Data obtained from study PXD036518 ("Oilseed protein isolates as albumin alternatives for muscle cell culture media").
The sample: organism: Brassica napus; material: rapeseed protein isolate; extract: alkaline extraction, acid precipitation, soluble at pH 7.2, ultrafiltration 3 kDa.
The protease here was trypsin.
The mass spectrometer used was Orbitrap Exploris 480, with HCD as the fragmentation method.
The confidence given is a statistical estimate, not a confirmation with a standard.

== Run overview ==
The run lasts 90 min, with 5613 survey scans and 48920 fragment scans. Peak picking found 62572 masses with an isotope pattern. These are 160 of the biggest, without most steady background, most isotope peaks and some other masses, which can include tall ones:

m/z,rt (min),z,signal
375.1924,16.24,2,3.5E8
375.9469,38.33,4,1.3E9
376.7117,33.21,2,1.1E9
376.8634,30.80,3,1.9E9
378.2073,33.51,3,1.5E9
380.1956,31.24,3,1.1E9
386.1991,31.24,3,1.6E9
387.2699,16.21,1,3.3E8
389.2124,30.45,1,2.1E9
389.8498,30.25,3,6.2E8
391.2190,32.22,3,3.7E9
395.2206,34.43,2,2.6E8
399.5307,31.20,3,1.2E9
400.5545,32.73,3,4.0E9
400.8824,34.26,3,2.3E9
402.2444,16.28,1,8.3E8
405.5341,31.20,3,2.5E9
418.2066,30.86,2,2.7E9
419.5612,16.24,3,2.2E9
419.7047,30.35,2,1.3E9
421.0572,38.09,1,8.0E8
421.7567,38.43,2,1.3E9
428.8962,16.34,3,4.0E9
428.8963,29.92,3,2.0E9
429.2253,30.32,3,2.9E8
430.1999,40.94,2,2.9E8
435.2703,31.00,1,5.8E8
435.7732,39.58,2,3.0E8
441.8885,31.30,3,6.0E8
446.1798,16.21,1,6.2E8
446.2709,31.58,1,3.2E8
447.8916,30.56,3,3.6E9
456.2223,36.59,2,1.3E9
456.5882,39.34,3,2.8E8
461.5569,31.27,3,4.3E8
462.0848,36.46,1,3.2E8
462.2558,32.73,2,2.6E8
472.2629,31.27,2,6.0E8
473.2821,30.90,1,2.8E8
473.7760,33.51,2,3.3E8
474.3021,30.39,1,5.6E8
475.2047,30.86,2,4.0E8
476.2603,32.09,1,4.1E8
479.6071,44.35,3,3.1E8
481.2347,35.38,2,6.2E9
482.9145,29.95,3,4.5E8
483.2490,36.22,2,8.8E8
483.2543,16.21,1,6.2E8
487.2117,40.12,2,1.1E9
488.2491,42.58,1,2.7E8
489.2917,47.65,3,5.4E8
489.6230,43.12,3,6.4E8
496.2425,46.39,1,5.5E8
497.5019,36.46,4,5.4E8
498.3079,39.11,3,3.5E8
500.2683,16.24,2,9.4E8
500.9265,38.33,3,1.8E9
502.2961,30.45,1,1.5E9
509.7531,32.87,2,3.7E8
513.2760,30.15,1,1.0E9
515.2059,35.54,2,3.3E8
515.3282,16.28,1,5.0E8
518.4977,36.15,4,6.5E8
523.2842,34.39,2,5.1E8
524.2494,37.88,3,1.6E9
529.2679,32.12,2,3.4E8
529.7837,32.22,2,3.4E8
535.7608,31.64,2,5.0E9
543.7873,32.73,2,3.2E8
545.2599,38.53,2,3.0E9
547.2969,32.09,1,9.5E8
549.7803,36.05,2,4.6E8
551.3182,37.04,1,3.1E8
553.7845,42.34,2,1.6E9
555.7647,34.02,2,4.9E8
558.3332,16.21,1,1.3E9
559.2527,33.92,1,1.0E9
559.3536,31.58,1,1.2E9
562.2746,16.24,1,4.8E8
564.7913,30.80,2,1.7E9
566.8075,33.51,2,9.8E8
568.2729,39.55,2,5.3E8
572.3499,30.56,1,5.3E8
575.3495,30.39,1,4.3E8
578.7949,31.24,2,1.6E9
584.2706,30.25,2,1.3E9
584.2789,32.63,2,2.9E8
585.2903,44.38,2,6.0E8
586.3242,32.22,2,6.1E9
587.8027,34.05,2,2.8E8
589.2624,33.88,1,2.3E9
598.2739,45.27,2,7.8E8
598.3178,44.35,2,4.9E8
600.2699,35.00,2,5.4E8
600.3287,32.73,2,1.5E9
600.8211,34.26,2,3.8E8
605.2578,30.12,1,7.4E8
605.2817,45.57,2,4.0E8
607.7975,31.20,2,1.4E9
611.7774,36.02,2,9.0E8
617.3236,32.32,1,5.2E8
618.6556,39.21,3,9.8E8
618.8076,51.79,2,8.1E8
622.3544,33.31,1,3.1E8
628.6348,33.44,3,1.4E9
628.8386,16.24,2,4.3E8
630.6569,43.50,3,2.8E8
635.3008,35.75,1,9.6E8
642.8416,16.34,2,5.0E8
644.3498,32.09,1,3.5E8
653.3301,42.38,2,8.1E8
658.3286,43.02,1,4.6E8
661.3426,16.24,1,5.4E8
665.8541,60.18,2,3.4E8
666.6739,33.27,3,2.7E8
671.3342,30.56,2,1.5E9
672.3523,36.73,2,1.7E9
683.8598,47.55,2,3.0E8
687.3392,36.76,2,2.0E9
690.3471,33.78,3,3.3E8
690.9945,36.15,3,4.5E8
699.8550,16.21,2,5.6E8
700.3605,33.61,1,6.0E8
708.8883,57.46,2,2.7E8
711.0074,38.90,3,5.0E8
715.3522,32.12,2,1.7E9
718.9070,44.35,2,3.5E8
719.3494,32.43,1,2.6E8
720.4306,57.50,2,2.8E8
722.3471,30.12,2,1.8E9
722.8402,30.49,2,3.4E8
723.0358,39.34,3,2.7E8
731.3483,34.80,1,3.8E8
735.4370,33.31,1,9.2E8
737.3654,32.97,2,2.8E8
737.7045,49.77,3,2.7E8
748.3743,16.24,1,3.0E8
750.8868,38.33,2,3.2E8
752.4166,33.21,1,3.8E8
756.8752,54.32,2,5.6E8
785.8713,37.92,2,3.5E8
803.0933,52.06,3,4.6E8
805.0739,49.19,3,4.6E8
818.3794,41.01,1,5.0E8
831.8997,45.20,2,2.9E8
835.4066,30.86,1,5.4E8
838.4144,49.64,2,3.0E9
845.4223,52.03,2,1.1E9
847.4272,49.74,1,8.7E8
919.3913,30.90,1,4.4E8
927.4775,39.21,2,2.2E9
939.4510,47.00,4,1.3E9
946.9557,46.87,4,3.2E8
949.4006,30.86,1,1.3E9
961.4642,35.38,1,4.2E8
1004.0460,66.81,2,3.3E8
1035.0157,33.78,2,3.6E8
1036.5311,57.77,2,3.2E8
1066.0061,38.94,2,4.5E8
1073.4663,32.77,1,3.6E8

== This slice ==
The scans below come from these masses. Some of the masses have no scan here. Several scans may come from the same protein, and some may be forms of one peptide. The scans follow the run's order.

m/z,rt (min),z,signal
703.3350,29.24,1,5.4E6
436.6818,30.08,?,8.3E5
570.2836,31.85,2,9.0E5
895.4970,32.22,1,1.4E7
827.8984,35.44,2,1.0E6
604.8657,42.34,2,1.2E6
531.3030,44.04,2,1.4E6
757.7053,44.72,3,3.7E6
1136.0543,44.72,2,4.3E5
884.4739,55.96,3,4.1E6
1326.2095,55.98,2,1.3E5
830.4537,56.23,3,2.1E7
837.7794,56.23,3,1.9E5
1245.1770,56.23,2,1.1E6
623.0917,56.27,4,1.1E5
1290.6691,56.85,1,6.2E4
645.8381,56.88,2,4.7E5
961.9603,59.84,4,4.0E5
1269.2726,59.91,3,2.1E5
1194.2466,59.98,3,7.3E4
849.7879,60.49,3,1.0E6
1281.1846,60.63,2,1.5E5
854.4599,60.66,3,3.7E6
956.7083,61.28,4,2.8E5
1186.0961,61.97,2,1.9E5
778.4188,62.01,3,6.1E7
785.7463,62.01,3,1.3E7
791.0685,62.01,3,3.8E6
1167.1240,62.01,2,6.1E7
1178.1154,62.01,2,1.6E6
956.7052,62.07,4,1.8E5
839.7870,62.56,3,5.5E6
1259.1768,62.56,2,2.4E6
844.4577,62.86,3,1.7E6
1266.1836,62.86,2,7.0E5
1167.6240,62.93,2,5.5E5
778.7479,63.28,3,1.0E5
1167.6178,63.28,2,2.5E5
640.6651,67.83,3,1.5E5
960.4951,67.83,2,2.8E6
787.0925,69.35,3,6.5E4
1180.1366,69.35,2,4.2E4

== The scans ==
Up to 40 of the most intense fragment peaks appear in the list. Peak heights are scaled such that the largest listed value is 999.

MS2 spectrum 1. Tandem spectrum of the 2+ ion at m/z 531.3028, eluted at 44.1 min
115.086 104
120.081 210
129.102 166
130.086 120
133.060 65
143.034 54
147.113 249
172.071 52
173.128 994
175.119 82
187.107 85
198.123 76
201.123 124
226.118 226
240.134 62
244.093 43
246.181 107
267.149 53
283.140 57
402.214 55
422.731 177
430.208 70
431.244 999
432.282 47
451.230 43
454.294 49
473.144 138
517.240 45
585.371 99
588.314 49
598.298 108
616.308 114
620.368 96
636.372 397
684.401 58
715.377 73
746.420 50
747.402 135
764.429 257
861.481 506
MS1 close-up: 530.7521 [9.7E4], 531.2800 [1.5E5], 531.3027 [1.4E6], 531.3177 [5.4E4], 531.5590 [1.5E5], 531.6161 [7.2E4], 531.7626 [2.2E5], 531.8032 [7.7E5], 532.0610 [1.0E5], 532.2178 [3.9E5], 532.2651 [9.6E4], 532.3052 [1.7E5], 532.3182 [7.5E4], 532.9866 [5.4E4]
Candidate sequences:
1. SIPQGFSVVK (0.99)
Matched peaks: 431.244 y8^2, 173.128 a2, 861.481 y8, 636.372 y6, 764.429 y7, 147.113 y1, 226.118 internal-PQ, 120.081 immonium F, 422.731 y8-17^2, 129.102 y1-18, 747.402 y7-17, 201.123 b2, 130.086 y1-17, 616.308 internal-PQGFSV, 246.181 y2, 187.107 internal-SV, 198.123 internal-PQ-28, 430.208 internal-PQGF, 283.140 internal-PQG, 746.420 y7-18, 432.282 y4, 517.240 internal-PQGFS

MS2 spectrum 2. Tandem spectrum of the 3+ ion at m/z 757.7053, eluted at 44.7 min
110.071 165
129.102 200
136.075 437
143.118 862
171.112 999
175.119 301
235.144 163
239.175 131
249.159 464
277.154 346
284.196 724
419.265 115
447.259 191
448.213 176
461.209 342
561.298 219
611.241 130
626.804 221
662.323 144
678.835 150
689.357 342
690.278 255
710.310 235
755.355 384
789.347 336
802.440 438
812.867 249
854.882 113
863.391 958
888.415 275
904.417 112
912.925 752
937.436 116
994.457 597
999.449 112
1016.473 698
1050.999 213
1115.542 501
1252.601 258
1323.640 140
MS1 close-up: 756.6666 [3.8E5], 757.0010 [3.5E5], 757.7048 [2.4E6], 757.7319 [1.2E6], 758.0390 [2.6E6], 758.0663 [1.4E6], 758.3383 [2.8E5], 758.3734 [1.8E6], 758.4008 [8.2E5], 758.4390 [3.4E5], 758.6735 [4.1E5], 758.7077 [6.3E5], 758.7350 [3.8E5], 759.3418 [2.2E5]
Candidate sequences:
1. AVLYVTDGEAHVQVVNDNGDR (0.99)
Matched peaks: 171.112 b2, 863.391 y16^2, 143.118 a2, 912.925 y17^2, 284.196 b3, 1016.473 y9, 994.457 y18^2, 1115.542 y10, 249.159 internal-LY-28, 136.075 immonium Y, 755.355 y14^2, 277.154 internal-LY, 461.209 y4, 789.347 y7, 175.119 y1, 888.415 y8, 1252.601 y11, 690.278 y6, 812.867 y15^2, 626.804 y11^2, 1050.999 y19^2, 447.259 b4, 110.071 immonium H, 662.323 y12^2, 1323.640 y12, 419.265 a4, 854.882 y16-17^2, 999.449 y9-17, 904.417 y17-17^2

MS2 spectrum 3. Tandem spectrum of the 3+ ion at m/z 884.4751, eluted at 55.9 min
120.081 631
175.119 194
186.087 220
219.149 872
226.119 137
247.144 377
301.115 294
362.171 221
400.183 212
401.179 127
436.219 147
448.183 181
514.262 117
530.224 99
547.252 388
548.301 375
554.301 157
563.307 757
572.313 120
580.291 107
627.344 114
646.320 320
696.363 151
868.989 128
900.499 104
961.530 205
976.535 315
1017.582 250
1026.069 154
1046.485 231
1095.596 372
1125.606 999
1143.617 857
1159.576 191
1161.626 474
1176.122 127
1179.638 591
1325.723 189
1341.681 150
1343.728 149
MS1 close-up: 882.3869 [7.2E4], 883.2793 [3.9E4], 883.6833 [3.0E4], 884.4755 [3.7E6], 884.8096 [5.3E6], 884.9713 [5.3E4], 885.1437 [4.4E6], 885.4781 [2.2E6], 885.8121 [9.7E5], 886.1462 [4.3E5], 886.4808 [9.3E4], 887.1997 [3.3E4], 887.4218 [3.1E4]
Candidate sequences:
1. VFDGQVSQGQLLSIPQGFSVVK(hex)R (0.40)
Matched peaks: 219.149 a2, 120.081 immonium F, 1179.638 y9, 1161.626 y9-18, 547.252 b5, 247.144 b2, 646.320 b6, 301.115 internal-DGQ, 1046.485 b10, 362.171 b3, 186.087 internal-GQ, 400.183 internal-DGQV, 175.119 y1, 1159.576 b11, 448.183 internal-FDGQ, 1341.681 b13-18, 226.119 internal-PQ, 401.179 b4-18, 530.224 b5-17

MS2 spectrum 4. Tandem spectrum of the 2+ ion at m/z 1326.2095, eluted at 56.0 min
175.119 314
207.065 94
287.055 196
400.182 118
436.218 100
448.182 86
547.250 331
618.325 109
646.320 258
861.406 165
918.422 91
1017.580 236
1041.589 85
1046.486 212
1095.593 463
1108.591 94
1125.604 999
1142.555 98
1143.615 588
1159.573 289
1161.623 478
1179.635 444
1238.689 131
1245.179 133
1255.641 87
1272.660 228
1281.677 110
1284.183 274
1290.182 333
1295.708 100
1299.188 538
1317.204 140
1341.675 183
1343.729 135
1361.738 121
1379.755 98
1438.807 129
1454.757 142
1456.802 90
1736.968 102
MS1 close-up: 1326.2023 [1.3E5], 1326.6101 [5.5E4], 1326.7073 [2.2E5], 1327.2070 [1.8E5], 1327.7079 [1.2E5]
Candidate sequences: none found

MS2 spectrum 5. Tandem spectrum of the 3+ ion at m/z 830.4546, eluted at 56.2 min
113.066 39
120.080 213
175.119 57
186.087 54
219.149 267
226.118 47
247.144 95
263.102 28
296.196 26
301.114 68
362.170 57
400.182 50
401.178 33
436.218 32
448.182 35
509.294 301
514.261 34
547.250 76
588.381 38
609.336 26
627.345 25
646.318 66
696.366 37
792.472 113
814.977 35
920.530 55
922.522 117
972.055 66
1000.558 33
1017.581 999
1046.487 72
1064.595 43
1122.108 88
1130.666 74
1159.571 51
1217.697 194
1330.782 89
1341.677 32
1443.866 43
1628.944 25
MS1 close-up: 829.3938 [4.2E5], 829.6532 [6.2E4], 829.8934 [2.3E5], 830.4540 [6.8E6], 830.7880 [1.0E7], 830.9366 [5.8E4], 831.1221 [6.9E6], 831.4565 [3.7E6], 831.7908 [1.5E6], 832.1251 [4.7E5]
Candidate sequences:
1. VFDGQVSQGQLLSIPQGFSVVKR (0.99)
Matched peaks: 1017.581 y9, 509.294 y9^2, 219.149 a2, 120.080 immonium F, 1217.697 y11, 922.522 y17^2, 792.472 y7, 247.144 b2, 1330.782 y12, 1122.108 y21^2, 547.250 b5, 1130.666 y10, 1046.487 b10, 301.114 internal-DGQ, 646.318 b6, 972.055 y18^2, 362.170 b3, 175.119 y1, 920.530 y8, 186.087 internal-GQ, 1159.571 b11, 400.182 internal-DGQV, 226.118 internal-PQ, 1443.866 y13, 1064.595 y20^2, 588.381 y5, 448.182 internal-FDGQ, 814.977 y15^2, 401.178 b4-18, 1000.558 y9-17, 1341.677 b13-18, 263.102 internal-FD, 1628.944 y15

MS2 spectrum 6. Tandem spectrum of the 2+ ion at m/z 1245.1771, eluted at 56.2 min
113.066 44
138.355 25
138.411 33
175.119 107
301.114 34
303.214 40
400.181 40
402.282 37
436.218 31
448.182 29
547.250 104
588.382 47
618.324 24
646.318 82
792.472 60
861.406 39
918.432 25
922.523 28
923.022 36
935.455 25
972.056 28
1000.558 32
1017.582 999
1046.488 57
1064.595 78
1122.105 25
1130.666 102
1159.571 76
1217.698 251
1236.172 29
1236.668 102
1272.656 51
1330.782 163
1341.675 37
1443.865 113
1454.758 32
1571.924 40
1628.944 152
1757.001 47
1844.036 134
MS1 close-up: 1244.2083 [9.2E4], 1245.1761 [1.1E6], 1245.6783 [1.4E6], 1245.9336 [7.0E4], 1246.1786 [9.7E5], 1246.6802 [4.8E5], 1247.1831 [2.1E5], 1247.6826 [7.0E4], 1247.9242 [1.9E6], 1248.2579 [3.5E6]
Same neutral mass as scan 5, at another charge and at about the same time. Shared peaks include that scan's y11, y12, y13, y15, y17^2, y18^2, y20^2 and y21^2.
Candidate sequences:
1. VFDGQVSQGQLLSIPQGFSVVKR (0.99)
Matched peaks: 1017.582 y9, 1217.698 y11, 1330.782 y12, 1628.944 y15, 1844.036 y17, 1443.865 y13, 175.119 y1, 547.250 b5, 1130.666 y10, 1236.668 p-17^2, 646.318 b6, 1064.595 y20^2, 1159.571 b11, 792.472 y7, 1046.488 b10, 1272.656 b12, 1757.001 y16, 588.382 y5, 1571.924 y14, 303.214 y2, 400.181 internal-DGQV, 861.406 b8, 1341.675 b13-18, 402.282 y3, 923.022 y17^2 M+1, 301.114 internal-DGQ, 1454.758 b14-18, 1000.558 y9-17, 448.182 internal-FDGQ, 1236.172 p-18^2, 922.523 y17^2, 972.056 y18^2, 918.432 b9, 1122.105 y21^2, 618.324 a6

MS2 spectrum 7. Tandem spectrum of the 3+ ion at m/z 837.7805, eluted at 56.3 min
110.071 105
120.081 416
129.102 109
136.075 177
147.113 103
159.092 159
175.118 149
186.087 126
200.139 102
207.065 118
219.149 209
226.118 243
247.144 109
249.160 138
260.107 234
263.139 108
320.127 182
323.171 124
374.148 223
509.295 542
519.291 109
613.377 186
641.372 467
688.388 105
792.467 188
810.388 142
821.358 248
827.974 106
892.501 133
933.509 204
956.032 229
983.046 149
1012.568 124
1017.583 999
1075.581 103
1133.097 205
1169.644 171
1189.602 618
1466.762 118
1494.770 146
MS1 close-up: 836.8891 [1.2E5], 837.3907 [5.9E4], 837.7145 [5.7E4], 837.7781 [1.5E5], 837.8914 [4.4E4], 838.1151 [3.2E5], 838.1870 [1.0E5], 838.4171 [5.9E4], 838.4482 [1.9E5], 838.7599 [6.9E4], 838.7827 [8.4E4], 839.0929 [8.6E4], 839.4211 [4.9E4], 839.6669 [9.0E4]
Candidate sequences: unassigned

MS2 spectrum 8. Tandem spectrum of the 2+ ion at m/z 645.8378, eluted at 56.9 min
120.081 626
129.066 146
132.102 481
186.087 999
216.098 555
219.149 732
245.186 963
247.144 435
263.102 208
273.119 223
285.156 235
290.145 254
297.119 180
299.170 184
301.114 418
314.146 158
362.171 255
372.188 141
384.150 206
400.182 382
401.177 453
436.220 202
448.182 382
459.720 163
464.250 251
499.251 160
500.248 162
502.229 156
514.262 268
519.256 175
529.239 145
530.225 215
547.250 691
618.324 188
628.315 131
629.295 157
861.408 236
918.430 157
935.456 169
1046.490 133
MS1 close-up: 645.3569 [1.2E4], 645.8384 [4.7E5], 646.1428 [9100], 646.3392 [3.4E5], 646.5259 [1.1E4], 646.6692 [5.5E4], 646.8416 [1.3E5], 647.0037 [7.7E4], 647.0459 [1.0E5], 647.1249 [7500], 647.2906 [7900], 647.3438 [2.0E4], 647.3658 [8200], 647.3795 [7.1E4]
Relative to scan 6, this peptide measures about 1198.68 Da lighter. Recurring here: scan 6's b5, b8, b9 and b10. Moved by the same mass: scan 6's y12 to 132.102 (y1 here), y13 to 245.186 (y2 here).
Candidate sequences:
1. VFDGQVSQGQLL (0.99)
Matched peaks: 186.087 internal-GQ, 245.186 y2, 219.149 a2, 547.250 b5, 120.081 immonium F, 216.098 internal-SQ, 132.102 y1, 401.177 b4-18, 247.144 b2, 301.114 internal-DGQ, 448.182 internal-FDGQ, 400.182 internal-DGQV, 362.171 b3, 861.408 b8, 285.156 internal-GQV, 273.119 internal-SQG, 530.225 b5-17, 263.102 internal-FD, 299.170 internal-GQL, 519.256 a5, 314.146 internal-QGQ, 629.295 b6-17, 918.430 b9, 529.239 b5-18, 372.188 internal-GQVS, 1046.490 b10

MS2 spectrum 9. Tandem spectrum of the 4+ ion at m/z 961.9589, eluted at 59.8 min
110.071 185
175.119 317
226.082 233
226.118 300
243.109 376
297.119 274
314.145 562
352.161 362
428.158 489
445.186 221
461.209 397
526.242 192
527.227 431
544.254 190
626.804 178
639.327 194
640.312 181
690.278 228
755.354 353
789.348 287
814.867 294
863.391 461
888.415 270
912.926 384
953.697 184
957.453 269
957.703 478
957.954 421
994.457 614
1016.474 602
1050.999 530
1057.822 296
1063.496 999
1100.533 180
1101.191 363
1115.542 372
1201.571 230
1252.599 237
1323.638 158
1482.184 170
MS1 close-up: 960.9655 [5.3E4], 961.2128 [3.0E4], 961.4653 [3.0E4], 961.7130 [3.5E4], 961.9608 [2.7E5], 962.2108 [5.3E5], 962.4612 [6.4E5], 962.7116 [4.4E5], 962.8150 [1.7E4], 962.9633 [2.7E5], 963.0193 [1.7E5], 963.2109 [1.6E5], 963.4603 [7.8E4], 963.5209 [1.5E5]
Candidate sequences: none found

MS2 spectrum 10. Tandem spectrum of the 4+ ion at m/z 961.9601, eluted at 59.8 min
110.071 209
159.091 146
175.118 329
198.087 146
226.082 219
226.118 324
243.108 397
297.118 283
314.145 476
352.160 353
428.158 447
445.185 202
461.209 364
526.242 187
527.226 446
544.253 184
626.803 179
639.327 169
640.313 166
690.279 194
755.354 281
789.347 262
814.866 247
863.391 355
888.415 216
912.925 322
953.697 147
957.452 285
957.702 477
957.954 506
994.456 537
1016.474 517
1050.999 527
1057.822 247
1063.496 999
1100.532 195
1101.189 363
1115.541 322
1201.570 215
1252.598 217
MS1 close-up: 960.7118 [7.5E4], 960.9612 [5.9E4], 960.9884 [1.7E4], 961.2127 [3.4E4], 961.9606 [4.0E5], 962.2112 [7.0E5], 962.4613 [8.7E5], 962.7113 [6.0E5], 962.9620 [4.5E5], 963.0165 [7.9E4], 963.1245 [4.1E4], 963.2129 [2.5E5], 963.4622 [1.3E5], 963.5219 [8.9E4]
Candidate sequences: unidentified

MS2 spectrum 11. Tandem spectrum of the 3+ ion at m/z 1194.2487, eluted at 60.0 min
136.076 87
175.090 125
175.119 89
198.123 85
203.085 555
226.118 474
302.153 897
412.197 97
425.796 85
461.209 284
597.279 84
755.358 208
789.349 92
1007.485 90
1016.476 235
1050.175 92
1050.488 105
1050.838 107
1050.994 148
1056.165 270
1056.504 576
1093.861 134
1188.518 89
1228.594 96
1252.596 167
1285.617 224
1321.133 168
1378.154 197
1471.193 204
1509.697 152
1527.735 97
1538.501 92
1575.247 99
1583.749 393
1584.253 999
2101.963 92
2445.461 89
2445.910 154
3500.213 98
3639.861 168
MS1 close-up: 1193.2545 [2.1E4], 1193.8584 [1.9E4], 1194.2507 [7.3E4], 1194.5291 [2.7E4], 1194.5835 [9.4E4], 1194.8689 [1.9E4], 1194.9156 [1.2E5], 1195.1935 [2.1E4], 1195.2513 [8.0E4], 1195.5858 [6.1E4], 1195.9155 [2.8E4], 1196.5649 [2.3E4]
Compared with scan 2, the neutral mass is about 1309.63 Da heavier. The peaks in common include scan 2's y1, y4, y7, y9, y11, y14^2 and y19^2.
Candidate sequences:
1. AMVLPQWNANANAVLYVTDGEAHVQVVNDNGDR (0.90)
Matched peaks: 1584.253 y29^2 M+1, 302.153 b3, 203.085 b2, 226.118 internal-PQ, 1583.749 y29^2, 461.209 y4, 1016.476 y9, 1285.617 y24^2, 755.358 y14^2, 1471.193 y27^2, 1378.154 y26^2, 1321.133 y25^2, 1252.596 y11, 1509.697 y14, 1050.994 y19^2, 1093.861 y30^3, 175.090 a2, 1575.247 y29-17^2, 412.197 internal-PQW, 1228.594 y23^2, 789.349 y7, 175.119 y1, 136.076 immonium Y, 198.123 internal-PQ-28, 597.279 internal-PQWNA

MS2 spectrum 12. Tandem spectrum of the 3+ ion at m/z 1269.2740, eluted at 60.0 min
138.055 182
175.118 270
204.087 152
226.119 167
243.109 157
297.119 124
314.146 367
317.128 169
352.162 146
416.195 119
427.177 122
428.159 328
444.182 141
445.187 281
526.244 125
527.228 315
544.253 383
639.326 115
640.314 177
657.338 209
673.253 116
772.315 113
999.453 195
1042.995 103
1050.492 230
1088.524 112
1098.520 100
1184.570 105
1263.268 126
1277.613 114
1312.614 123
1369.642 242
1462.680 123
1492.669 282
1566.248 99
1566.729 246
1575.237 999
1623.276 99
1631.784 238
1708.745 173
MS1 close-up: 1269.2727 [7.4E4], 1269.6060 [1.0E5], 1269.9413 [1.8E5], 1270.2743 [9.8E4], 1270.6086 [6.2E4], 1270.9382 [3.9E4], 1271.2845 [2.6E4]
Candidate sequences:
1. QNAMVLPQWNANANAVLYVTDGEAHVQVVNDN(-nh3)GDR (0.70)
Matched peaks: 1575.237 y29^2, 544.253 b5, 314.146 b3, 428.159 b4-17, 527.228 b5-17, 1492.669 y14, 445.187 b4, 175.118 y1, 1566.729 y29-17^2, 1369.642 y26^2, 1631.784 y30^2, 657.338 b6, 999.453 y9, 640.314 b6-17, 1708.745 y16, 317.128 internal-NAM, 226.119 internal-PQ, 243.109 b2, 444.182 y4, 1263.268 p-18^3, 526.244 b5-18, 297.119 b3-17, 1312.614 y25^2, 1462.680 y27^2, 427.177 b4-18, 416.195 internal-NAMV, 673.253 y6, 639.326 b6-18, 772.315 y7, 1184.570 y22^2, 1098.520 y10, 1566.248 y29-18^2, 1623.276 y30-17^2

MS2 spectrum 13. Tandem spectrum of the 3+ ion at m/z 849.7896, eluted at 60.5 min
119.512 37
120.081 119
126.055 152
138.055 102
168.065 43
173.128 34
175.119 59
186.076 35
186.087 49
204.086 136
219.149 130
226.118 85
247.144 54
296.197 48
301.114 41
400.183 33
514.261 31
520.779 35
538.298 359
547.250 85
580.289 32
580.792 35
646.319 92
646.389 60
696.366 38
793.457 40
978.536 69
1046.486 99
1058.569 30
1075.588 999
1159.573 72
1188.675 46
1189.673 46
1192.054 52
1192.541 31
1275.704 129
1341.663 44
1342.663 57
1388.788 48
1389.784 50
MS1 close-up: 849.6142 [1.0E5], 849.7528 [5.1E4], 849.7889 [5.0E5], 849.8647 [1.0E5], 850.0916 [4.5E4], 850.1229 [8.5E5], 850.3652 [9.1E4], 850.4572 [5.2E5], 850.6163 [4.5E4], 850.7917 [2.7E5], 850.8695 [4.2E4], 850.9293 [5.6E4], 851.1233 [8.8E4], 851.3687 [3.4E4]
Against scan 5, this peptide measures about 58.01 Da heavier. The peaks in common include that scan's b2, b5, b6, b10, b11 and y1. Shifted by that mass, divided by the ion's charge: scan 5's y5 to 646.389, y8 to 978.536, y9 to 1075.588, y9^2 to 538.298, y10 to 1188.675.
Candidate sequences:
1. VFDGQVSQGQLLSIPQGFSVVK(cm)R (0.70)
Matched peaks: 1075.588 y9, 538.298 y9^2, 219.149 a2, 1275.704 y11, 120.081 immonium F, 1046.486 b10, 646.319 b6, 226.118 internal-PQ, 547.250 b5, 1159.573 b11, 978.536 y8, 646.389 y5, 175.119 y1, 1342.663 b13-17, 247.144 b2, 1389.784 y12 M+1, 186.087 internal-GQ, 1388.788 y12, 1189.673 y10 M+1, 1188.675 y10, 301.114 internal-DGQ, 793.457 y6, 400.183 internal-DGQV, 1058.569 y9-17

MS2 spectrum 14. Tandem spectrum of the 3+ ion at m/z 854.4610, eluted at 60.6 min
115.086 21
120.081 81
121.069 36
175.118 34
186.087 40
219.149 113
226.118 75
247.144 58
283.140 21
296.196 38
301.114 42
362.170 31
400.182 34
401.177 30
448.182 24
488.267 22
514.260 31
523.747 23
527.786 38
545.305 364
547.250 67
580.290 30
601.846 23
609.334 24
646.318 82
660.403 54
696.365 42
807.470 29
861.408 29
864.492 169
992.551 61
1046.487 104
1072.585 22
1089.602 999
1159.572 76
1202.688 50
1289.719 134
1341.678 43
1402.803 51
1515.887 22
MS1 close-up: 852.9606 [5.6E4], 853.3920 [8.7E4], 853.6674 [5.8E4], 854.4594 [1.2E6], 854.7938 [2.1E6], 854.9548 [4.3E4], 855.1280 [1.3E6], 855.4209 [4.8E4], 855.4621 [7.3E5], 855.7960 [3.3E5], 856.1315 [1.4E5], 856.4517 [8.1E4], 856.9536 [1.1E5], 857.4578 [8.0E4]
Compared with scan 5, this peptide measures about 72.02 Da heavier. Shared peaks include that scan's b2, b3, b5, b6, b10, b11 and y1. Moved by the same mass, divided by the ion's charge: that scan's y5 to 660.403, y7 to 864.492, y8 to 992.551, y9 to 1089.602, y9^2 to 545.305.
Candidate sequences:
1. VFDGQVSQGQLLSIPQGFSVVK(lac)R (0.75)
Matched peaks: 1089.602 y9, 545.305 y9^2, 864.492 y7, 1289.719 y11, 219.149 a2, 1046.487 b10, 646.318 b6, 120.081 immonium F, 1159.572 b11, 226.118 internal-PQ, 547.250 b5, 992.551 y8, 247.144 b2, 660.403 y5, 1402.803 y12, 1202.688 y10, 1341.678 b13-18, 301.114 internal-DGQ, 186.087 internal-GQ, 175.118 y1, 400.182 internal-DGQV, 362.170 b3, 401.177 b4-18, 861.408 b8, 807.470 y6, 448.182 internal-FDGQ, 601.846 y10^2, 1072.585 y9-17, 488.267 y8-17^2, 1515.887 y13, 283.140 internal-PQG

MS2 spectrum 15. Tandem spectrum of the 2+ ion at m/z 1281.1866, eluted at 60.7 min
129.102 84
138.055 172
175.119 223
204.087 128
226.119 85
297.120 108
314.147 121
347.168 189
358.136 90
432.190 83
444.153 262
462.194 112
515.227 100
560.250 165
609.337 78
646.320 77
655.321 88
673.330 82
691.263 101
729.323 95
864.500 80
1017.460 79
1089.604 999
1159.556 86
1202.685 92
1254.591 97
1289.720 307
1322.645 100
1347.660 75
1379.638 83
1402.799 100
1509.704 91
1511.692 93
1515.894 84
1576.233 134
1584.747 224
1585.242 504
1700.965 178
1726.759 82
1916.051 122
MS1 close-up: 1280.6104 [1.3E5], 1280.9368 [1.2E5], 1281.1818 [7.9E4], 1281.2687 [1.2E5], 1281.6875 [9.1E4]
Candidate sequences:
1. VFDGQVSQGQLLSIPQGFSVVK(lac)R (0.35)
Matched peaks: 1089.604 y9, 1289.720 y11, 175.119 y1, 1700.965 y15, 1916.051 y17, 314.147 internal-QGQ, 1402.799 y12, 1202.685 y10, 1159.556 b11, 1515.894 y13, 864.500 y7, 646.320 b6

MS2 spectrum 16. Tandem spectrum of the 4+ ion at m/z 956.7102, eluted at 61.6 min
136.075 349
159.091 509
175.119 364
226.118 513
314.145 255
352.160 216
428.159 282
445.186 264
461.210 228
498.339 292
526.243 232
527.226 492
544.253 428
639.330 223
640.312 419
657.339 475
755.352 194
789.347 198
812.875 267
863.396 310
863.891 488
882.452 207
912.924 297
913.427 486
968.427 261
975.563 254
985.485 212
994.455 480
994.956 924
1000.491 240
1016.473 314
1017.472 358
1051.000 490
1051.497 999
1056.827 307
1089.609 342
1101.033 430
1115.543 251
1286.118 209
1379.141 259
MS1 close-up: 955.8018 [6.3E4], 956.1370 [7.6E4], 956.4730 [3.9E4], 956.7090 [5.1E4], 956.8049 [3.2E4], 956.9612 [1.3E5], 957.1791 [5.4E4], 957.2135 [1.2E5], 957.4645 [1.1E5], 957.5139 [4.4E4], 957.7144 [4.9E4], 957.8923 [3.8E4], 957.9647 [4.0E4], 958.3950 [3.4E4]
Candidate sequences:
1. QNAMVLPQWNAN(deam)ANAVLYVTDGEAHVQVVNDNGDR (0.30)
2. QNAMVLPQWNANAN(deam)AVLYVTDGEAHVQVVNDNGDR (0.25)
3. QNAMVLPQWNANANAVLYVTDGEAHVQVVNDNGDR isolated at M+1 (0.25)
4. QNAMVLPQWN(deam)ANANAVLYVTDGEAHVQVVNDNGDR (0.10)
Matched peaks (top candidate): 1051.497 b9-17, 994.956 y18^2 M+1, 226.118 internal-PQ, 159.091 immonium W, 527.226 b5-17, 1051.000 y19^2, 863.891 y16^2 M+1, 913.427 y17^2 M+1, 994.455 y18^2, 657.339 b6, 544.253 b5, 640.312 b6-17, 175.119 y1, 1017.472 y9 M+1, 136.075 immonium Y, 1016.473 y9, 863.396 y16^2, 912.924 y17^2, 428.159 b4-17, 812.875 y15^2, 445.186 b4, 314.145 b3, 1115.543 y10, 526.243 b5-18, 461.210 y4, 639.330 b6-18, 1286.118 y24^2, 882.452 b8, 789.347 y7, 755.352 y14^2

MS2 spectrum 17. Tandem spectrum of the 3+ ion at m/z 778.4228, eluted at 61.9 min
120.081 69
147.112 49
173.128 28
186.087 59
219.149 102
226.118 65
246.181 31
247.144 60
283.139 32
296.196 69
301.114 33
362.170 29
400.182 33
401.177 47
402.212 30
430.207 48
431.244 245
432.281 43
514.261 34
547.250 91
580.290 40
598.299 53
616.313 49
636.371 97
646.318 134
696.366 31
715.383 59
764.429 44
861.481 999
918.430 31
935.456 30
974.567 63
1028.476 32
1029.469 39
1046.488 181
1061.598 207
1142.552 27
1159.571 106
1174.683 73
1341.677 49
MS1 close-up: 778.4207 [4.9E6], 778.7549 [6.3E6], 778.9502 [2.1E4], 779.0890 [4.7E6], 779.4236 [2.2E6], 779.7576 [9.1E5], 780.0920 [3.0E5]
Compared with scan 6, the neutral mass is about 156.09 Da lighter. The peaks in common include that scan's b5, b6, b9, b10 and b11. Shifted by that mass: scan 6's y3 to 246.181 (y2 here), y5 to 432.281 (y4 here), y7 to 636.371 (y6 here), y9 to 861.481 (y8 here), y10 to 974.567 (y9 here).
Candidate sequences:
1. VFDGQVSQGQLLSIPQGFSVVK (0.99)
Matched peaks: 861.481 y8, 431.244 y8^2, 1061.598 y10, 1046.488 b10, 646.318 b6, 1159.571 b11, 219.149 a2, 636.371 y6, 547.250 b5, 1174.683 y11, 120.081 immonium F, 226.118 internal-PQ, 974.567 y9, 247.144 b2, 186.087 internal-GQ, 147.112 y1, 1341.677 b13-18, 430.207 internal-PQGF, 401.177 b4-18, 764.429 y7, 432.281 y4, 1029.469 b10-17, 301.114 internal-DGQ, 400.182 internal-DGQV, 283.139 internal-PQG, 1028.476 b10-18, 246.181 y2, 918.430 b9, 362.170 b3, 173.128 y3^2, 1142.552 b11-17

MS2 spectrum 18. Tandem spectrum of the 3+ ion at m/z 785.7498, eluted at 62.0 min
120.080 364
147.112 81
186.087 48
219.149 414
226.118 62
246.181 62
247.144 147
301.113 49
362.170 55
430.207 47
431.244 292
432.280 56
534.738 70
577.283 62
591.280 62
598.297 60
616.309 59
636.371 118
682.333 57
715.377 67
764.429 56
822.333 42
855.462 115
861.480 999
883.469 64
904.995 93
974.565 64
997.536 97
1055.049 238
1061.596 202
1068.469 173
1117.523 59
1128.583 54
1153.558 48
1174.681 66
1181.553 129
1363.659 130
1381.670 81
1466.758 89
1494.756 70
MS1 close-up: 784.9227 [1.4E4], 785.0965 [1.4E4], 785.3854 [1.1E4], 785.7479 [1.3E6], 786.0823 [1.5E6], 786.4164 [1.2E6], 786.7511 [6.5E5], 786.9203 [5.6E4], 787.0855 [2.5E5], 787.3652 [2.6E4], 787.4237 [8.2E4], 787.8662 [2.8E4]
Candidate sequences: unknown

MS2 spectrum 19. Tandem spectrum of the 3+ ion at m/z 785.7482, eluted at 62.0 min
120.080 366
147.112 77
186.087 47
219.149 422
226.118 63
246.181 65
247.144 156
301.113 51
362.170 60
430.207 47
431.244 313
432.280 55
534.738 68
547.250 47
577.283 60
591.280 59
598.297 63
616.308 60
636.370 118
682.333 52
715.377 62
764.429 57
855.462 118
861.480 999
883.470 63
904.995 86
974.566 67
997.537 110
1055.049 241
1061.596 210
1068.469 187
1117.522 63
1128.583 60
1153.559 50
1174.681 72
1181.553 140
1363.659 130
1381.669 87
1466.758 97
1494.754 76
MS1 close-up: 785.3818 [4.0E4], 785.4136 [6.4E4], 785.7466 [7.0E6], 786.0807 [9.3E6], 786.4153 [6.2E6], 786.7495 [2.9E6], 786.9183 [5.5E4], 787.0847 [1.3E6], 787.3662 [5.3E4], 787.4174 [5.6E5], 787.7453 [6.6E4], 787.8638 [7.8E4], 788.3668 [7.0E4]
Candidate sequences: no confident match

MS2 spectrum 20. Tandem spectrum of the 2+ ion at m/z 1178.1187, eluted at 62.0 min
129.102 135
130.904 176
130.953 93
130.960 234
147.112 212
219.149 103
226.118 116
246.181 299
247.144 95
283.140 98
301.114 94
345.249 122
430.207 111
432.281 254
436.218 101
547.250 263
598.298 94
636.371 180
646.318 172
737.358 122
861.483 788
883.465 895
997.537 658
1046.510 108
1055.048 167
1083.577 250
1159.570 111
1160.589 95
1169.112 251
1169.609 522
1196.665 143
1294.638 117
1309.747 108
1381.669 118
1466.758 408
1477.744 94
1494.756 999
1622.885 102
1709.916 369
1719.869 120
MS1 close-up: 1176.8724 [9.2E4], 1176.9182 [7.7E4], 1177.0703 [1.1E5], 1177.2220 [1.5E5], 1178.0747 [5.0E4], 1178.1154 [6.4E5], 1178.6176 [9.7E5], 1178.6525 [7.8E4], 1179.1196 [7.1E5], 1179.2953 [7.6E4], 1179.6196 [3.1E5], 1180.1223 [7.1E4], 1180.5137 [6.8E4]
Candidate sequences: unknown

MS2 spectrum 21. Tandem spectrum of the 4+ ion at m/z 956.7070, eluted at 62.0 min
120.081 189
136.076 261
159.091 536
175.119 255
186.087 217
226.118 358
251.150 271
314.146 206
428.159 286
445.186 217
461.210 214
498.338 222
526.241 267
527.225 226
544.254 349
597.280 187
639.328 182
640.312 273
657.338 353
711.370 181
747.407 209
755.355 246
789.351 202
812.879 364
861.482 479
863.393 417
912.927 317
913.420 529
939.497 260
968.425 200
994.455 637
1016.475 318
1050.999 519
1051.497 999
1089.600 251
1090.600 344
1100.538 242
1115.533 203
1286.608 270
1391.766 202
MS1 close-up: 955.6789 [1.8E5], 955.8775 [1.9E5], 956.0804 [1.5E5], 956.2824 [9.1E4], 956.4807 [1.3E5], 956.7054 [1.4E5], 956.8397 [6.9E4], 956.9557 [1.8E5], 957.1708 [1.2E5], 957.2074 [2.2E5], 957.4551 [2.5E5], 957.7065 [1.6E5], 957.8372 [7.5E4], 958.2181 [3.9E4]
Candidate sequences:
1. QNAMVLPQWNAN(deam)ANAVLYVTDGEAHVQVVNDNGDR (0.25)
2. QNAMVLPQWNANAN(deam)AVLYVTDGEAHVQVVNDNGDR (0.25)
3. QNAMVLPQWN(deam)ANANAVLYVTDGEAHVQVVNDNGDR (0.25)
4. QNAMVLPQWNANANAVLYVTDGEAHVQVVNDNGDR isolated at M+1 (0.05)
Matched peaks (top candidate): 1051.497 b9-17, 994.455 y18^2, 159.091 immonium W, 1050.999 y19^2, 863.393 y16^2, 226.118 internal-PQ, 657.338 b6, 544.254 b5, 1016.475 y9, 912.927 y17^2, 428.159 b4-17, 640.312 b6-17, 526.241 b5-18, 136.076 immonium Y, 175.119 y1, 755.355 y14^2, 1100.538 y20^2, 527.225 b5-17, 186.087 internal-NA, 445.186 b4, 461.210 y4, 314.146 b3, 1115.533 y10, 789.351 y7, 597.280 internal-PQWNA, 639.328 b6-18

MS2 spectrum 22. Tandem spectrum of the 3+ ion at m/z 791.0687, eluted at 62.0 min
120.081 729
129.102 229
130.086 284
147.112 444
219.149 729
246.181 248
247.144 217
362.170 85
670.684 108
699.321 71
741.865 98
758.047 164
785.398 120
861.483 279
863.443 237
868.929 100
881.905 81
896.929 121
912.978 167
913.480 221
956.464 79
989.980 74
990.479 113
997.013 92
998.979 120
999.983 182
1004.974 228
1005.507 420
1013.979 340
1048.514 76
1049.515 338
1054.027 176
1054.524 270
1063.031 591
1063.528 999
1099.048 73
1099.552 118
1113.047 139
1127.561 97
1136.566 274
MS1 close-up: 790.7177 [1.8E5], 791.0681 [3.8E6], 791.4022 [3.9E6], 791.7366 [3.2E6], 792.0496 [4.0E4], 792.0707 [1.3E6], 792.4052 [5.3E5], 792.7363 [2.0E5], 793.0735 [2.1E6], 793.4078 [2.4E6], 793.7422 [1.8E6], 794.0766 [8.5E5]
Candidate sequences: none found

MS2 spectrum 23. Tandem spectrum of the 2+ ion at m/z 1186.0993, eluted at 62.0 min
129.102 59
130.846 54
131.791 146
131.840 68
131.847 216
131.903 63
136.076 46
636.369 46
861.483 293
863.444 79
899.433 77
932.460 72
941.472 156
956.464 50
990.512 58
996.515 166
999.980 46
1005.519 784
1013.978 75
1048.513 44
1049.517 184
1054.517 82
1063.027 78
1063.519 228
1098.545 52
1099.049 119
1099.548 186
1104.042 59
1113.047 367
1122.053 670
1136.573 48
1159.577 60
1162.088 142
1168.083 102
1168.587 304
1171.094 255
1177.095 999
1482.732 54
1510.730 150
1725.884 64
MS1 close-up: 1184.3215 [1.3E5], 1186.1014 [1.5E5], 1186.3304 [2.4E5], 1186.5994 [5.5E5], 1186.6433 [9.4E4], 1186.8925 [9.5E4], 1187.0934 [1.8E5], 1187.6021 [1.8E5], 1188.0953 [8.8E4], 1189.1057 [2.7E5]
Candidate sequences: not identified

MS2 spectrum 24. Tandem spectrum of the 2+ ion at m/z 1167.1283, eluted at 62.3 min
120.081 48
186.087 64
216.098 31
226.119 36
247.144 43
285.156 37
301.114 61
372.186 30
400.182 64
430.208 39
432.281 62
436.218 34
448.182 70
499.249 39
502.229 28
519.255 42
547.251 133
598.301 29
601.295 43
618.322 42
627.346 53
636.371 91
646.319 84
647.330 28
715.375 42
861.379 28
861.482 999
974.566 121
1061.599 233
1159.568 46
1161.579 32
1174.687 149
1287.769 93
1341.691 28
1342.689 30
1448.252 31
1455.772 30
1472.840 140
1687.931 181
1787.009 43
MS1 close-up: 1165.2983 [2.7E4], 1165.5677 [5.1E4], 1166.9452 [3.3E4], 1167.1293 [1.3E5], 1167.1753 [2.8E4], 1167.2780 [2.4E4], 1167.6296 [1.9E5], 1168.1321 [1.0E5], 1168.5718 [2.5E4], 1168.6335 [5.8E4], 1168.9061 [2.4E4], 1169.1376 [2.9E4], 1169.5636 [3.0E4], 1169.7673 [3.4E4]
Same neutral mass as scan 17, in a different charge state and at about the same time. Shared peaks include that scan's b6, b11, y4, y6, y8, y9, y10 and y11.
Candidate sequences:
1. VFDGQVSQGQLLSIPQGFSVVK (0.99)
Matched peaks: 861.482 y8, 1061.599 y10, 1687.931 y16, 1174.687 y11, 1472.840 y14, 547.251 b5, 974.566 y9, 1287.769 y12, 636.371 y6, 646.319 b6, 448.182 internal-FDGQ, 186.087 internal-GQ, 400.182 internal-DGQV, 432.281 y4, 301.114 internal-DGQ, 120.081 immonium F, 1159.568 b11, 1787.009 y17, 247.144 b2, 519.255 a5, 618.322 a6, 430.208 internal-PQGF, 285.156 internal-GQV, 226.119 internal-PQ, 216.098 internal-SQ, 372.186 internal-GQVS, 1342.689 b13-18 M+1, 1341.691 b13-18

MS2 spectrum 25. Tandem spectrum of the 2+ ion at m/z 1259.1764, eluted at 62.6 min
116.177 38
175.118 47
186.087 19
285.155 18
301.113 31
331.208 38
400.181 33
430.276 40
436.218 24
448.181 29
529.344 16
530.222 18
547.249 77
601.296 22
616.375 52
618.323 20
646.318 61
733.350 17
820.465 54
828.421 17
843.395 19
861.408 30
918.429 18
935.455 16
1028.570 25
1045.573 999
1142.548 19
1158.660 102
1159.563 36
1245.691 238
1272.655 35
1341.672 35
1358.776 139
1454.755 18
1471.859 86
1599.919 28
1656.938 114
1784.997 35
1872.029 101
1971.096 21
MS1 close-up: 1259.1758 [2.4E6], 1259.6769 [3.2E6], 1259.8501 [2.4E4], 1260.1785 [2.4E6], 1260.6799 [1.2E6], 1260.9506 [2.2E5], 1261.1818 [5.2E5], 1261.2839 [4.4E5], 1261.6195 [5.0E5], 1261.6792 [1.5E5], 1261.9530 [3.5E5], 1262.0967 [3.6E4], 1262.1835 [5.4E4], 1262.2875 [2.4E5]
Compared with scan 5, the neutral mass is about 28.00 Da heavier. Recurring here: scan 5's b5, b6, b11 and y1. Shifted by that mass: that scan's y5 to 616.375, y7 to 820.465, y9 to 1045.573, y10 to 1158.660, y11 to 1245.691.
Candidate sequences:
1. VFDGQVSQGQLLSIPQGFSVVK(fo)R (0.90)
Matched peaks: 1045.573 y9, 1245.691 y11, 1358.776 y12, 1656.938 y15, 1158.660 y10, 1872.029 y17, 1471.859 y13, 547.249 b5, 646.318 b6, 820.465 y7, 616.375 y5, 175.118 y1, 430.276 y3, 331.208 y2, 1159.563 b11, 1341.672 b13-18, 1784.997 y16, 1272.655 b12, 400.181 internal-DGQV, 301.113 internal-DGQ, 861.408 b8, 448.181 internal-FDGQ, 1599.919 y14, 1971.096 y18, 618.323 a6, 186.087 internal-GQ, 1142.548 b11-17, 843.395 b8-18, 530.222 b5-17, 918.429 b9, 285.155 internal-GQV, 1454.755 b14-18, 733.350 b7, 529.344 y4

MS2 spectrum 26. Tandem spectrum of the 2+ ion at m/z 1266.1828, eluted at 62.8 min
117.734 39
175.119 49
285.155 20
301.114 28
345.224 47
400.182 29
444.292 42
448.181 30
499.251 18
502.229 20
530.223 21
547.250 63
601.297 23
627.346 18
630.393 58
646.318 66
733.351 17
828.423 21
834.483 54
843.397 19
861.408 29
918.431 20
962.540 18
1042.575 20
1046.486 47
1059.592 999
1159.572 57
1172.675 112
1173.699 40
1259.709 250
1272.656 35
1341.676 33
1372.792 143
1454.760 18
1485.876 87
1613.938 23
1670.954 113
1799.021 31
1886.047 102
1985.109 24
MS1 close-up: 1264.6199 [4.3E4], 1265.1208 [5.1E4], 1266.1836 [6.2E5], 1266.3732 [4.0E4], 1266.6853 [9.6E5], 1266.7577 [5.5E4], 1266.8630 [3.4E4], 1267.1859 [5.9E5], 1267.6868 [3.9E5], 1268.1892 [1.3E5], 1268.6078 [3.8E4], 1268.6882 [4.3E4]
Against scan 5, this peptide measures about 42.01 Da heavier. The peaks in common include scan 5's b5, b6, b10, b11 and y1. Shifted by that mass: scan 5's y5 to 630.393, y7 to 834.483, y8 to 962.540, y9 to 1059.592, y10 to 1172.675.
Candidate sequences:
1. VFDGQVSQGQLLSIPQGFSVVK(ac)R (0.90)
Matched peaks: 1059.592 y9, 1259.709 y11, 1372.792 y12, 1670.954 y15, 1172.675 y10, 1886.047 y17, 1485.876 y13, 646.318 b6, 547.250 b5, 630.393 y5, 1159.572 b11, 834.483 y7, 175.119 y1, 345.224 y2, 1046.486 b10, 444.292 y3, 1272.656 b12, 1341.676 b13-18, 1799.021 y16, 448.181 internal-FDGQ, 400.182 internal-DGQV, 861.408 b8, 301.114 internal-DGQ, 1985.109 y18, 1613.938 y14, 530.223 b5-17, 1042.575 y9-17, 285.155 internal-GQV, 918.431 b9, 843.397 b8-18, 962.540 y8, 1454.760 b14-18, 733.351 b7

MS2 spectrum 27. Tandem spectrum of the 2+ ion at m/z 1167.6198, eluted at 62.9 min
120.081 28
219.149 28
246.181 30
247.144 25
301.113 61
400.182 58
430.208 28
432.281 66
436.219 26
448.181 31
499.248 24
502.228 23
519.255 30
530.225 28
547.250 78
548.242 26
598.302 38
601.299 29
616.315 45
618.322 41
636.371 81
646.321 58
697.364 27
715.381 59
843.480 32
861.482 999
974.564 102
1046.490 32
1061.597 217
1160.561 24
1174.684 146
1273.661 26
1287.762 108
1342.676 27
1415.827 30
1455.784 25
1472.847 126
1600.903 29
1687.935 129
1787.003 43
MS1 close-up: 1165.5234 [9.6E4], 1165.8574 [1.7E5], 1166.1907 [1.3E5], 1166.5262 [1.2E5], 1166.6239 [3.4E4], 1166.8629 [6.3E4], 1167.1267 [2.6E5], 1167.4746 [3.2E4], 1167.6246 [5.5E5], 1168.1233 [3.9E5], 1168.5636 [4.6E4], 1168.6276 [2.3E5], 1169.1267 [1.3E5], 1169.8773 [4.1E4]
Candidate sequences:
1. VFDGQVSQGQLLSIPQGFSVVK isolated at M+1 (0.80)
2. VFDGQ(deam)VSQGQLLSIPQGFSVVK (0.10)
Matched peaks (top candidate): 861.482 y8, 1061.597 y10, 1174.684 y11, 1687.935 y16, 1472.847 y14, 1287.762 y12, 974.564 y9, 636.371 y6, 547.250 b5, 432.281 y4, 301.113 internal-DGQ, 646.321 b6, 400.182 internal-DGQV, 1787.003 y17, 618.322 a6, 1046.490 b10, 448.181 internal-FDGQ, 246.181 y2, 1415.827 y13, 519.255 a5, 1600.903 y15, 530.225 b5-17, 120.081 immonium F, 219.149 a2, 430.208 internal-PQGF, 247.144 b2

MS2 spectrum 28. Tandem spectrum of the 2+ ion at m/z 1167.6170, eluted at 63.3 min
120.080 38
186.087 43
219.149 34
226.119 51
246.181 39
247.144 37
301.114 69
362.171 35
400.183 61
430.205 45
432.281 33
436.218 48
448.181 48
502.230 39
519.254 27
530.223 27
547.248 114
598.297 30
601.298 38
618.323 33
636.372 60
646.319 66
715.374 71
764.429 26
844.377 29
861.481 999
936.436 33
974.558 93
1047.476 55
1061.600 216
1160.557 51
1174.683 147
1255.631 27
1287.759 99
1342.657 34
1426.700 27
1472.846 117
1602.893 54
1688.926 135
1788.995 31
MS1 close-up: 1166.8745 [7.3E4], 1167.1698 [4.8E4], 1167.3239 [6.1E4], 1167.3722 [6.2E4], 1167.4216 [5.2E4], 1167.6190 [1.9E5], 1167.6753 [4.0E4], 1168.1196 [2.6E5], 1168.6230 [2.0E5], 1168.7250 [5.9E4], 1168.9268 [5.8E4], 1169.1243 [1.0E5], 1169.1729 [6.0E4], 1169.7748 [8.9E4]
Compared with scan 17, this peptide measures about 0.97 Da heavier. The peaks in common include that scan's y2, y4, y6, y7, y8, y9, y10 and y11. Moved by the same mass: scan 17's b10 to 1047.476, b11 to 1160.557.
Candidate sequences:
1. VFDGQVSQ(deam)GQLLSIPQGFSVVK (0.95)
Matched peaks: 861.481 y8, 1061.600 y10, 1174.683 y11, 1688.926 y16, 1472.846 y14, 547.248 b5, 1287.759 y12, 974.558 y9, 301.114 internal-DGQ, 646.319 b6, 400.183 internal-DGQV, 636.372 y6, 1047.476 b10, 1160.557 b11, 226.119 internal-PQ, 448.181 internal-FDGQ, 430.205 internal-PQGF, 186.087 internal-GQ, 246.181 y2, 120.080 immonium F, 247.144 b2, 362.171 b3, 219.149 a2, 1342.657 b13-18, 618.323 a6, 432.281 y4, 844.377 b8-18, 530.223 b5-17, 1255.631 b12-18, 519.254 a5, 764.429 y7

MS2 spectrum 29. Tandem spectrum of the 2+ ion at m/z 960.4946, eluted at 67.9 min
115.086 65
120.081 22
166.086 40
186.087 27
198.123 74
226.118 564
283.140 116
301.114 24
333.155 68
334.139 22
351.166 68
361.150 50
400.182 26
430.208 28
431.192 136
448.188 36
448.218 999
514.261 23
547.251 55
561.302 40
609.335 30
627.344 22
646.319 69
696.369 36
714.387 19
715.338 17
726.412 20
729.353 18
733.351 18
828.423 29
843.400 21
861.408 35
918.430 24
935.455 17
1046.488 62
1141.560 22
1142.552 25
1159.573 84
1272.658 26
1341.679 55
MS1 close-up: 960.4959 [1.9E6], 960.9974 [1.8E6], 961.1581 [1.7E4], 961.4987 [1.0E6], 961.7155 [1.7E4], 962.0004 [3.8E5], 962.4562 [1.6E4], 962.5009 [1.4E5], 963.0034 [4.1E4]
Relative to scan 24, this peptide measures about 413.27 Da lighter. Recurring here: scan 24's b5, b6 and b11. Moved by the same mass: that scan's y8 to 448.218 (y4 here), y9 to 561.302 (y5 here).
Candidate sequences:
1. VFDGQVSQGQLLSIPQGF (0.99)
Matched peaks: 448.218 y4, 226.118 internal-PQ, 431.192 y4-17, 283.140 internal-PQG, 1159.573 b11, 198.123 internal-PQ-28, 646.319 b6, 351.166 y3, 333.155 y3-18, 1046.488 b10, 1341.679 b13-18, 547.251 b5, 561.302 y5, 166.086 y1, 861.408 b8, 430.208 y4-18, 186.087 internal-GQ, 400.182 internal-DGQV, 1272.658 b12, 1142.552 b11-17, 918.430 b9, 301.114 internal-DGQ, 1141.560 b11-18, 120.081 immonium F, 334.139 y3-17, 843.400 b8-18, 733.351 b7, 715.338 b7-18

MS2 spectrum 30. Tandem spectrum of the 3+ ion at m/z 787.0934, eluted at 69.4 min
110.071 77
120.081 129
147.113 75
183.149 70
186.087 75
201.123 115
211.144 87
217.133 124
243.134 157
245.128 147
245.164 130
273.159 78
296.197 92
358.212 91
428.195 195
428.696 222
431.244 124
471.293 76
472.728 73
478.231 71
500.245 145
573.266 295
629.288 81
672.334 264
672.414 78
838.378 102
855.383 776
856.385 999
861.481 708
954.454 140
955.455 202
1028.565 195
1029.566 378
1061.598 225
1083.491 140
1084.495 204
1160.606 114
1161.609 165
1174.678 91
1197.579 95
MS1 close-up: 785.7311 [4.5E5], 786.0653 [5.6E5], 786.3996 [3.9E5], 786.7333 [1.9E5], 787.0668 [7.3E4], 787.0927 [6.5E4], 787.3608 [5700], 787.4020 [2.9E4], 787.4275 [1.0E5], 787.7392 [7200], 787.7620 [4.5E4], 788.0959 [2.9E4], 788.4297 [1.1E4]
Candidate sequences:
1. (+26)-VFDGQVSQGQLLSIPQGFSVVK (0.40)
Matched peaks: 861.481 y8, 573.266 b5, 672.334 b6, 1061.598 y10, 245.164 a2, 120.081 immonium F, 431.244 y8^2, 1174.678 y11, 273.159 b2, 147.113 y1

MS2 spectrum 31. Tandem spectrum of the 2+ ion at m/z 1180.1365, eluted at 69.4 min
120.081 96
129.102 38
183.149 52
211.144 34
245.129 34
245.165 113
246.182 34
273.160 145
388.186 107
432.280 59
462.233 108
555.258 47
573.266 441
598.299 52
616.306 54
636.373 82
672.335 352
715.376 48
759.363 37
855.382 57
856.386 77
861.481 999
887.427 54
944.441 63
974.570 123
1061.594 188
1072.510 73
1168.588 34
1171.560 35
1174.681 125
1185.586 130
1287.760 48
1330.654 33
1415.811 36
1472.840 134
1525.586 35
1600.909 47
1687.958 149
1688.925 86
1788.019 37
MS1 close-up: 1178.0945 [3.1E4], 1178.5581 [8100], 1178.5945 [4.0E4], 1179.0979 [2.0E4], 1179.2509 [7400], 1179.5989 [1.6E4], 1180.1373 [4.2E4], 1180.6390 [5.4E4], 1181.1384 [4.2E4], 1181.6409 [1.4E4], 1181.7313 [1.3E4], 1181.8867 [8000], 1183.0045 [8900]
Against scan 17, this peptide measures about 26.01 Da heavier. Shared peaks include scan 17's y2, y4, y6, y8, y9, y10 and y11. Moved by the same mass: scan 17's b2 to 273.160, b3 to 388.186, b5 to 573.266, b6 to 672.335, b9 to 944.441.
Candidate sequences:
1. (+26)-VFDGQVSQGQLLSIPQGFSVVK (0.90)
Matched peaks: 861.481 y8, 573.266 b5, 672.335 b6, 1061.594 y10, 1687.958 y16, 273.160 b2, 1472.840 y14, 1185.586 b11, 1174.681 y11, 974.570 y9, 245.165 a2, 388.186 b3, 120.081 immonium F, 636.373 y6, 1072.510 b10, 944.441 b9, 432.280 y4, 616.306 internal-PQGFSV, 887.427 b8, 183.149 internal-IP-28, 1287.760 y12, 555.258 b5-18, 1600.909 y15, 129.102 y1-18, 759.363 b7, 1415.811 y13, 246.182 y2, 211.144 internal-IP

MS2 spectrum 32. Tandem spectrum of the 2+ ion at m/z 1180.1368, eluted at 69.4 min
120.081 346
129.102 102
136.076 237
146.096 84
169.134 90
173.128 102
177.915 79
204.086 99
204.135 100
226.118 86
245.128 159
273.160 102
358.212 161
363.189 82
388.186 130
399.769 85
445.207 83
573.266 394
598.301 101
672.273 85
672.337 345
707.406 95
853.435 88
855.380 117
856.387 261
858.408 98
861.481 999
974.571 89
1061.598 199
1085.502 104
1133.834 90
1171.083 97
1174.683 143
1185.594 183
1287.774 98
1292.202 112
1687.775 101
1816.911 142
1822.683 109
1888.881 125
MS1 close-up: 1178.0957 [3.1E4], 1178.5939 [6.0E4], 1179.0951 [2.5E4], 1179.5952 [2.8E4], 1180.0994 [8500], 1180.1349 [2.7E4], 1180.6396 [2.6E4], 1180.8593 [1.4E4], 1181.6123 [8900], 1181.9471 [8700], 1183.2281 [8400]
Candidate sequences:
1. (+26)-VFDGQVSQGQLLSIPQGFSVVK (0.40)
Matched peaks: 861.481 y8, 573.266 b5, 120.081 immonium F, 672.337 b6, 1061.598 y10, 1185.594 b11, 1174.683 y11, 388.186 b3, 129.102 y1-18, 273.160 b2, 1287.774 y12, 974.571 y9, 226.118 internal-PQ, 445.207 b4

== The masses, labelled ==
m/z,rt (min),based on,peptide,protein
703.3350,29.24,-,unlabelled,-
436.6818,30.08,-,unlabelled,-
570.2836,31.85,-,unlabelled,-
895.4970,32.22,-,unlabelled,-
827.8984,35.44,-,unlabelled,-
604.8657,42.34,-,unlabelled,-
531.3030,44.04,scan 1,SIPQGFSVVK,CRUA (or a close relative)
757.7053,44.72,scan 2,AVLYVTDGEAHVQVVNDNGDR,CRUA (or a close relative)
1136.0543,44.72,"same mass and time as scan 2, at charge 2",AVLYVTDGEAHVQVVNDNGDR,CRUA (or a close relative)
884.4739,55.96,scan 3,VFDGQVSQGQLLSIPQGFSVVK(hex)R (only a guess),"CRUA (or a close relative), if the peptide is right"
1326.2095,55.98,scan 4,unlabelled,-
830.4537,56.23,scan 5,VFDGQVSQGQLLSIPQGFSVVKR,CRUA (or a close relative)
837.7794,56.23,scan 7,unlabelled,-
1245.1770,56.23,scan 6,VFDGQVSQGQLLSIPQGFSVVKR,CRUA (or a close relative)
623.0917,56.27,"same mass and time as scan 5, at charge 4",VFDGQVSQGQLLSIPQGFSVVKR,CRUA (or a close relative)
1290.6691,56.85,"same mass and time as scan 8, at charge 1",VFDGQVSQGQLL,CRUA (or a close relative)
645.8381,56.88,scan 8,VFDGQVSQGQLL,CRUA (or a close relative)
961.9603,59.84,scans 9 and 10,unlabelled,-
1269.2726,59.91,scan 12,QNAMVLPQWNANANAVLYVTDGEAHVQVVNDN(-nh3)GDR (uncertain),"CRUA (or a close relative), if the peptide is right"
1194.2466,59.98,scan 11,AMVLPQWNANANAVLYVTDGEAHVQVVNDNGDR,CRUA (or a close relative)
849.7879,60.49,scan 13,VFDGQVSQGQLLSIPQGFSVVK(cm)R (uncertain),"CRUA (or a close relative), if the peptide is right"
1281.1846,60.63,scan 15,VFDGQVSQGQLLSIPQGFSVVK(lac)R (only a guess),"CRUA (or a close relative), if the peptide is right"
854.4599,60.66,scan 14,VFDGQVSQGQLLSIPQGFSVVK(lac)R (uncertain),"CRUA (or a close relative), if the peptide is right"
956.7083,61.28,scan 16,QNAMVLPQWNAN(deam)ANAVLYVTDGEAHVQVVNDNGDR (modification uncertain),CRUA (or a close relative)
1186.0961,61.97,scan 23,unlabelled,-
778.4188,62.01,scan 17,VFDGQVSQGQLLSIPQGFSVVK,CRUA (or a close relative)
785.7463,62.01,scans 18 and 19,unlabelled,-
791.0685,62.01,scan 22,unlabelled,-
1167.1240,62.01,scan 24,VFDGQVSQGQLLSIPQGFSVVK,CRUA (or a close relative)
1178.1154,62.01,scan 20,unlabelled,-
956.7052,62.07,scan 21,QNAMVLPQWNAN(deam)ANAVLYVTDGEAHVQVVNDNGDR (only a guess),"CRUA (or a close relative), if the peptide is right"
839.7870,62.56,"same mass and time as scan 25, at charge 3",VFDGQVSQGQLLSIPQGFSVVK(fo)R,CRUA (or a close relative)
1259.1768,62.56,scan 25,VFDGQVSQGQLLSIPQGFSVVK(fo)R,CRUA (or a close relative)
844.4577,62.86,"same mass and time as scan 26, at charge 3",VFDGQVSQGQLLSIPQGFSVVK(ac)R,CRUA (or a close relative)
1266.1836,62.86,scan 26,VFDGQVSQGQLLSIPQGFSVVK(ac)R,CRUA (or a close relative)
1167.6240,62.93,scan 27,VFDGQVSQGQLLSIPQGFSVVK isolated at M+1 (uncertain),CRUA (or a close relative)
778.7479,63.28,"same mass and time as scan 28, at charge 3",VFDGQVSQ(deam)GQLLSIPQGFSVVK,CRUA (or a close relative)
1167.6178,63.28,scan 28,VFDGQVSQ(deam)GQLLSIPQGFSVVK,CRUA (or a close relative)
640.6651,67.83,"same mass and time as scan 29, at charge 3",VFDGQVSQGQLLSIPQGF,CRUA (or a close relative)
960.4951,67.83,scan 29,VFDGQVSQGQLLSIPQGF,CRUA (or a close relative)
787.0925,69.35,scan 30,(+26)-VFDGQVSQGQLLSIPQGFSVVK (only a guess),"CRUA (or a close relative), if the peptide is right"
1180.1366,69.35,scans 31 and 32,(+26)-VFDGQVSQGQLLSIPQGFSVVK,CRUA (or a close relative)

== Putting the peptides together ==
- Scans 1, 2, 5, 6, 8, 11, 16, 17, 24, 25, 26, 27, 28, 29 and 31: 8 peptides of Cruciferin (CRUA, P11090). These scans cover residues 354-411 of its 488 residues. Each could also come from a close relative. Scans 3, 12, 13, 14, 15, 21, 30 and 32 may belong here too.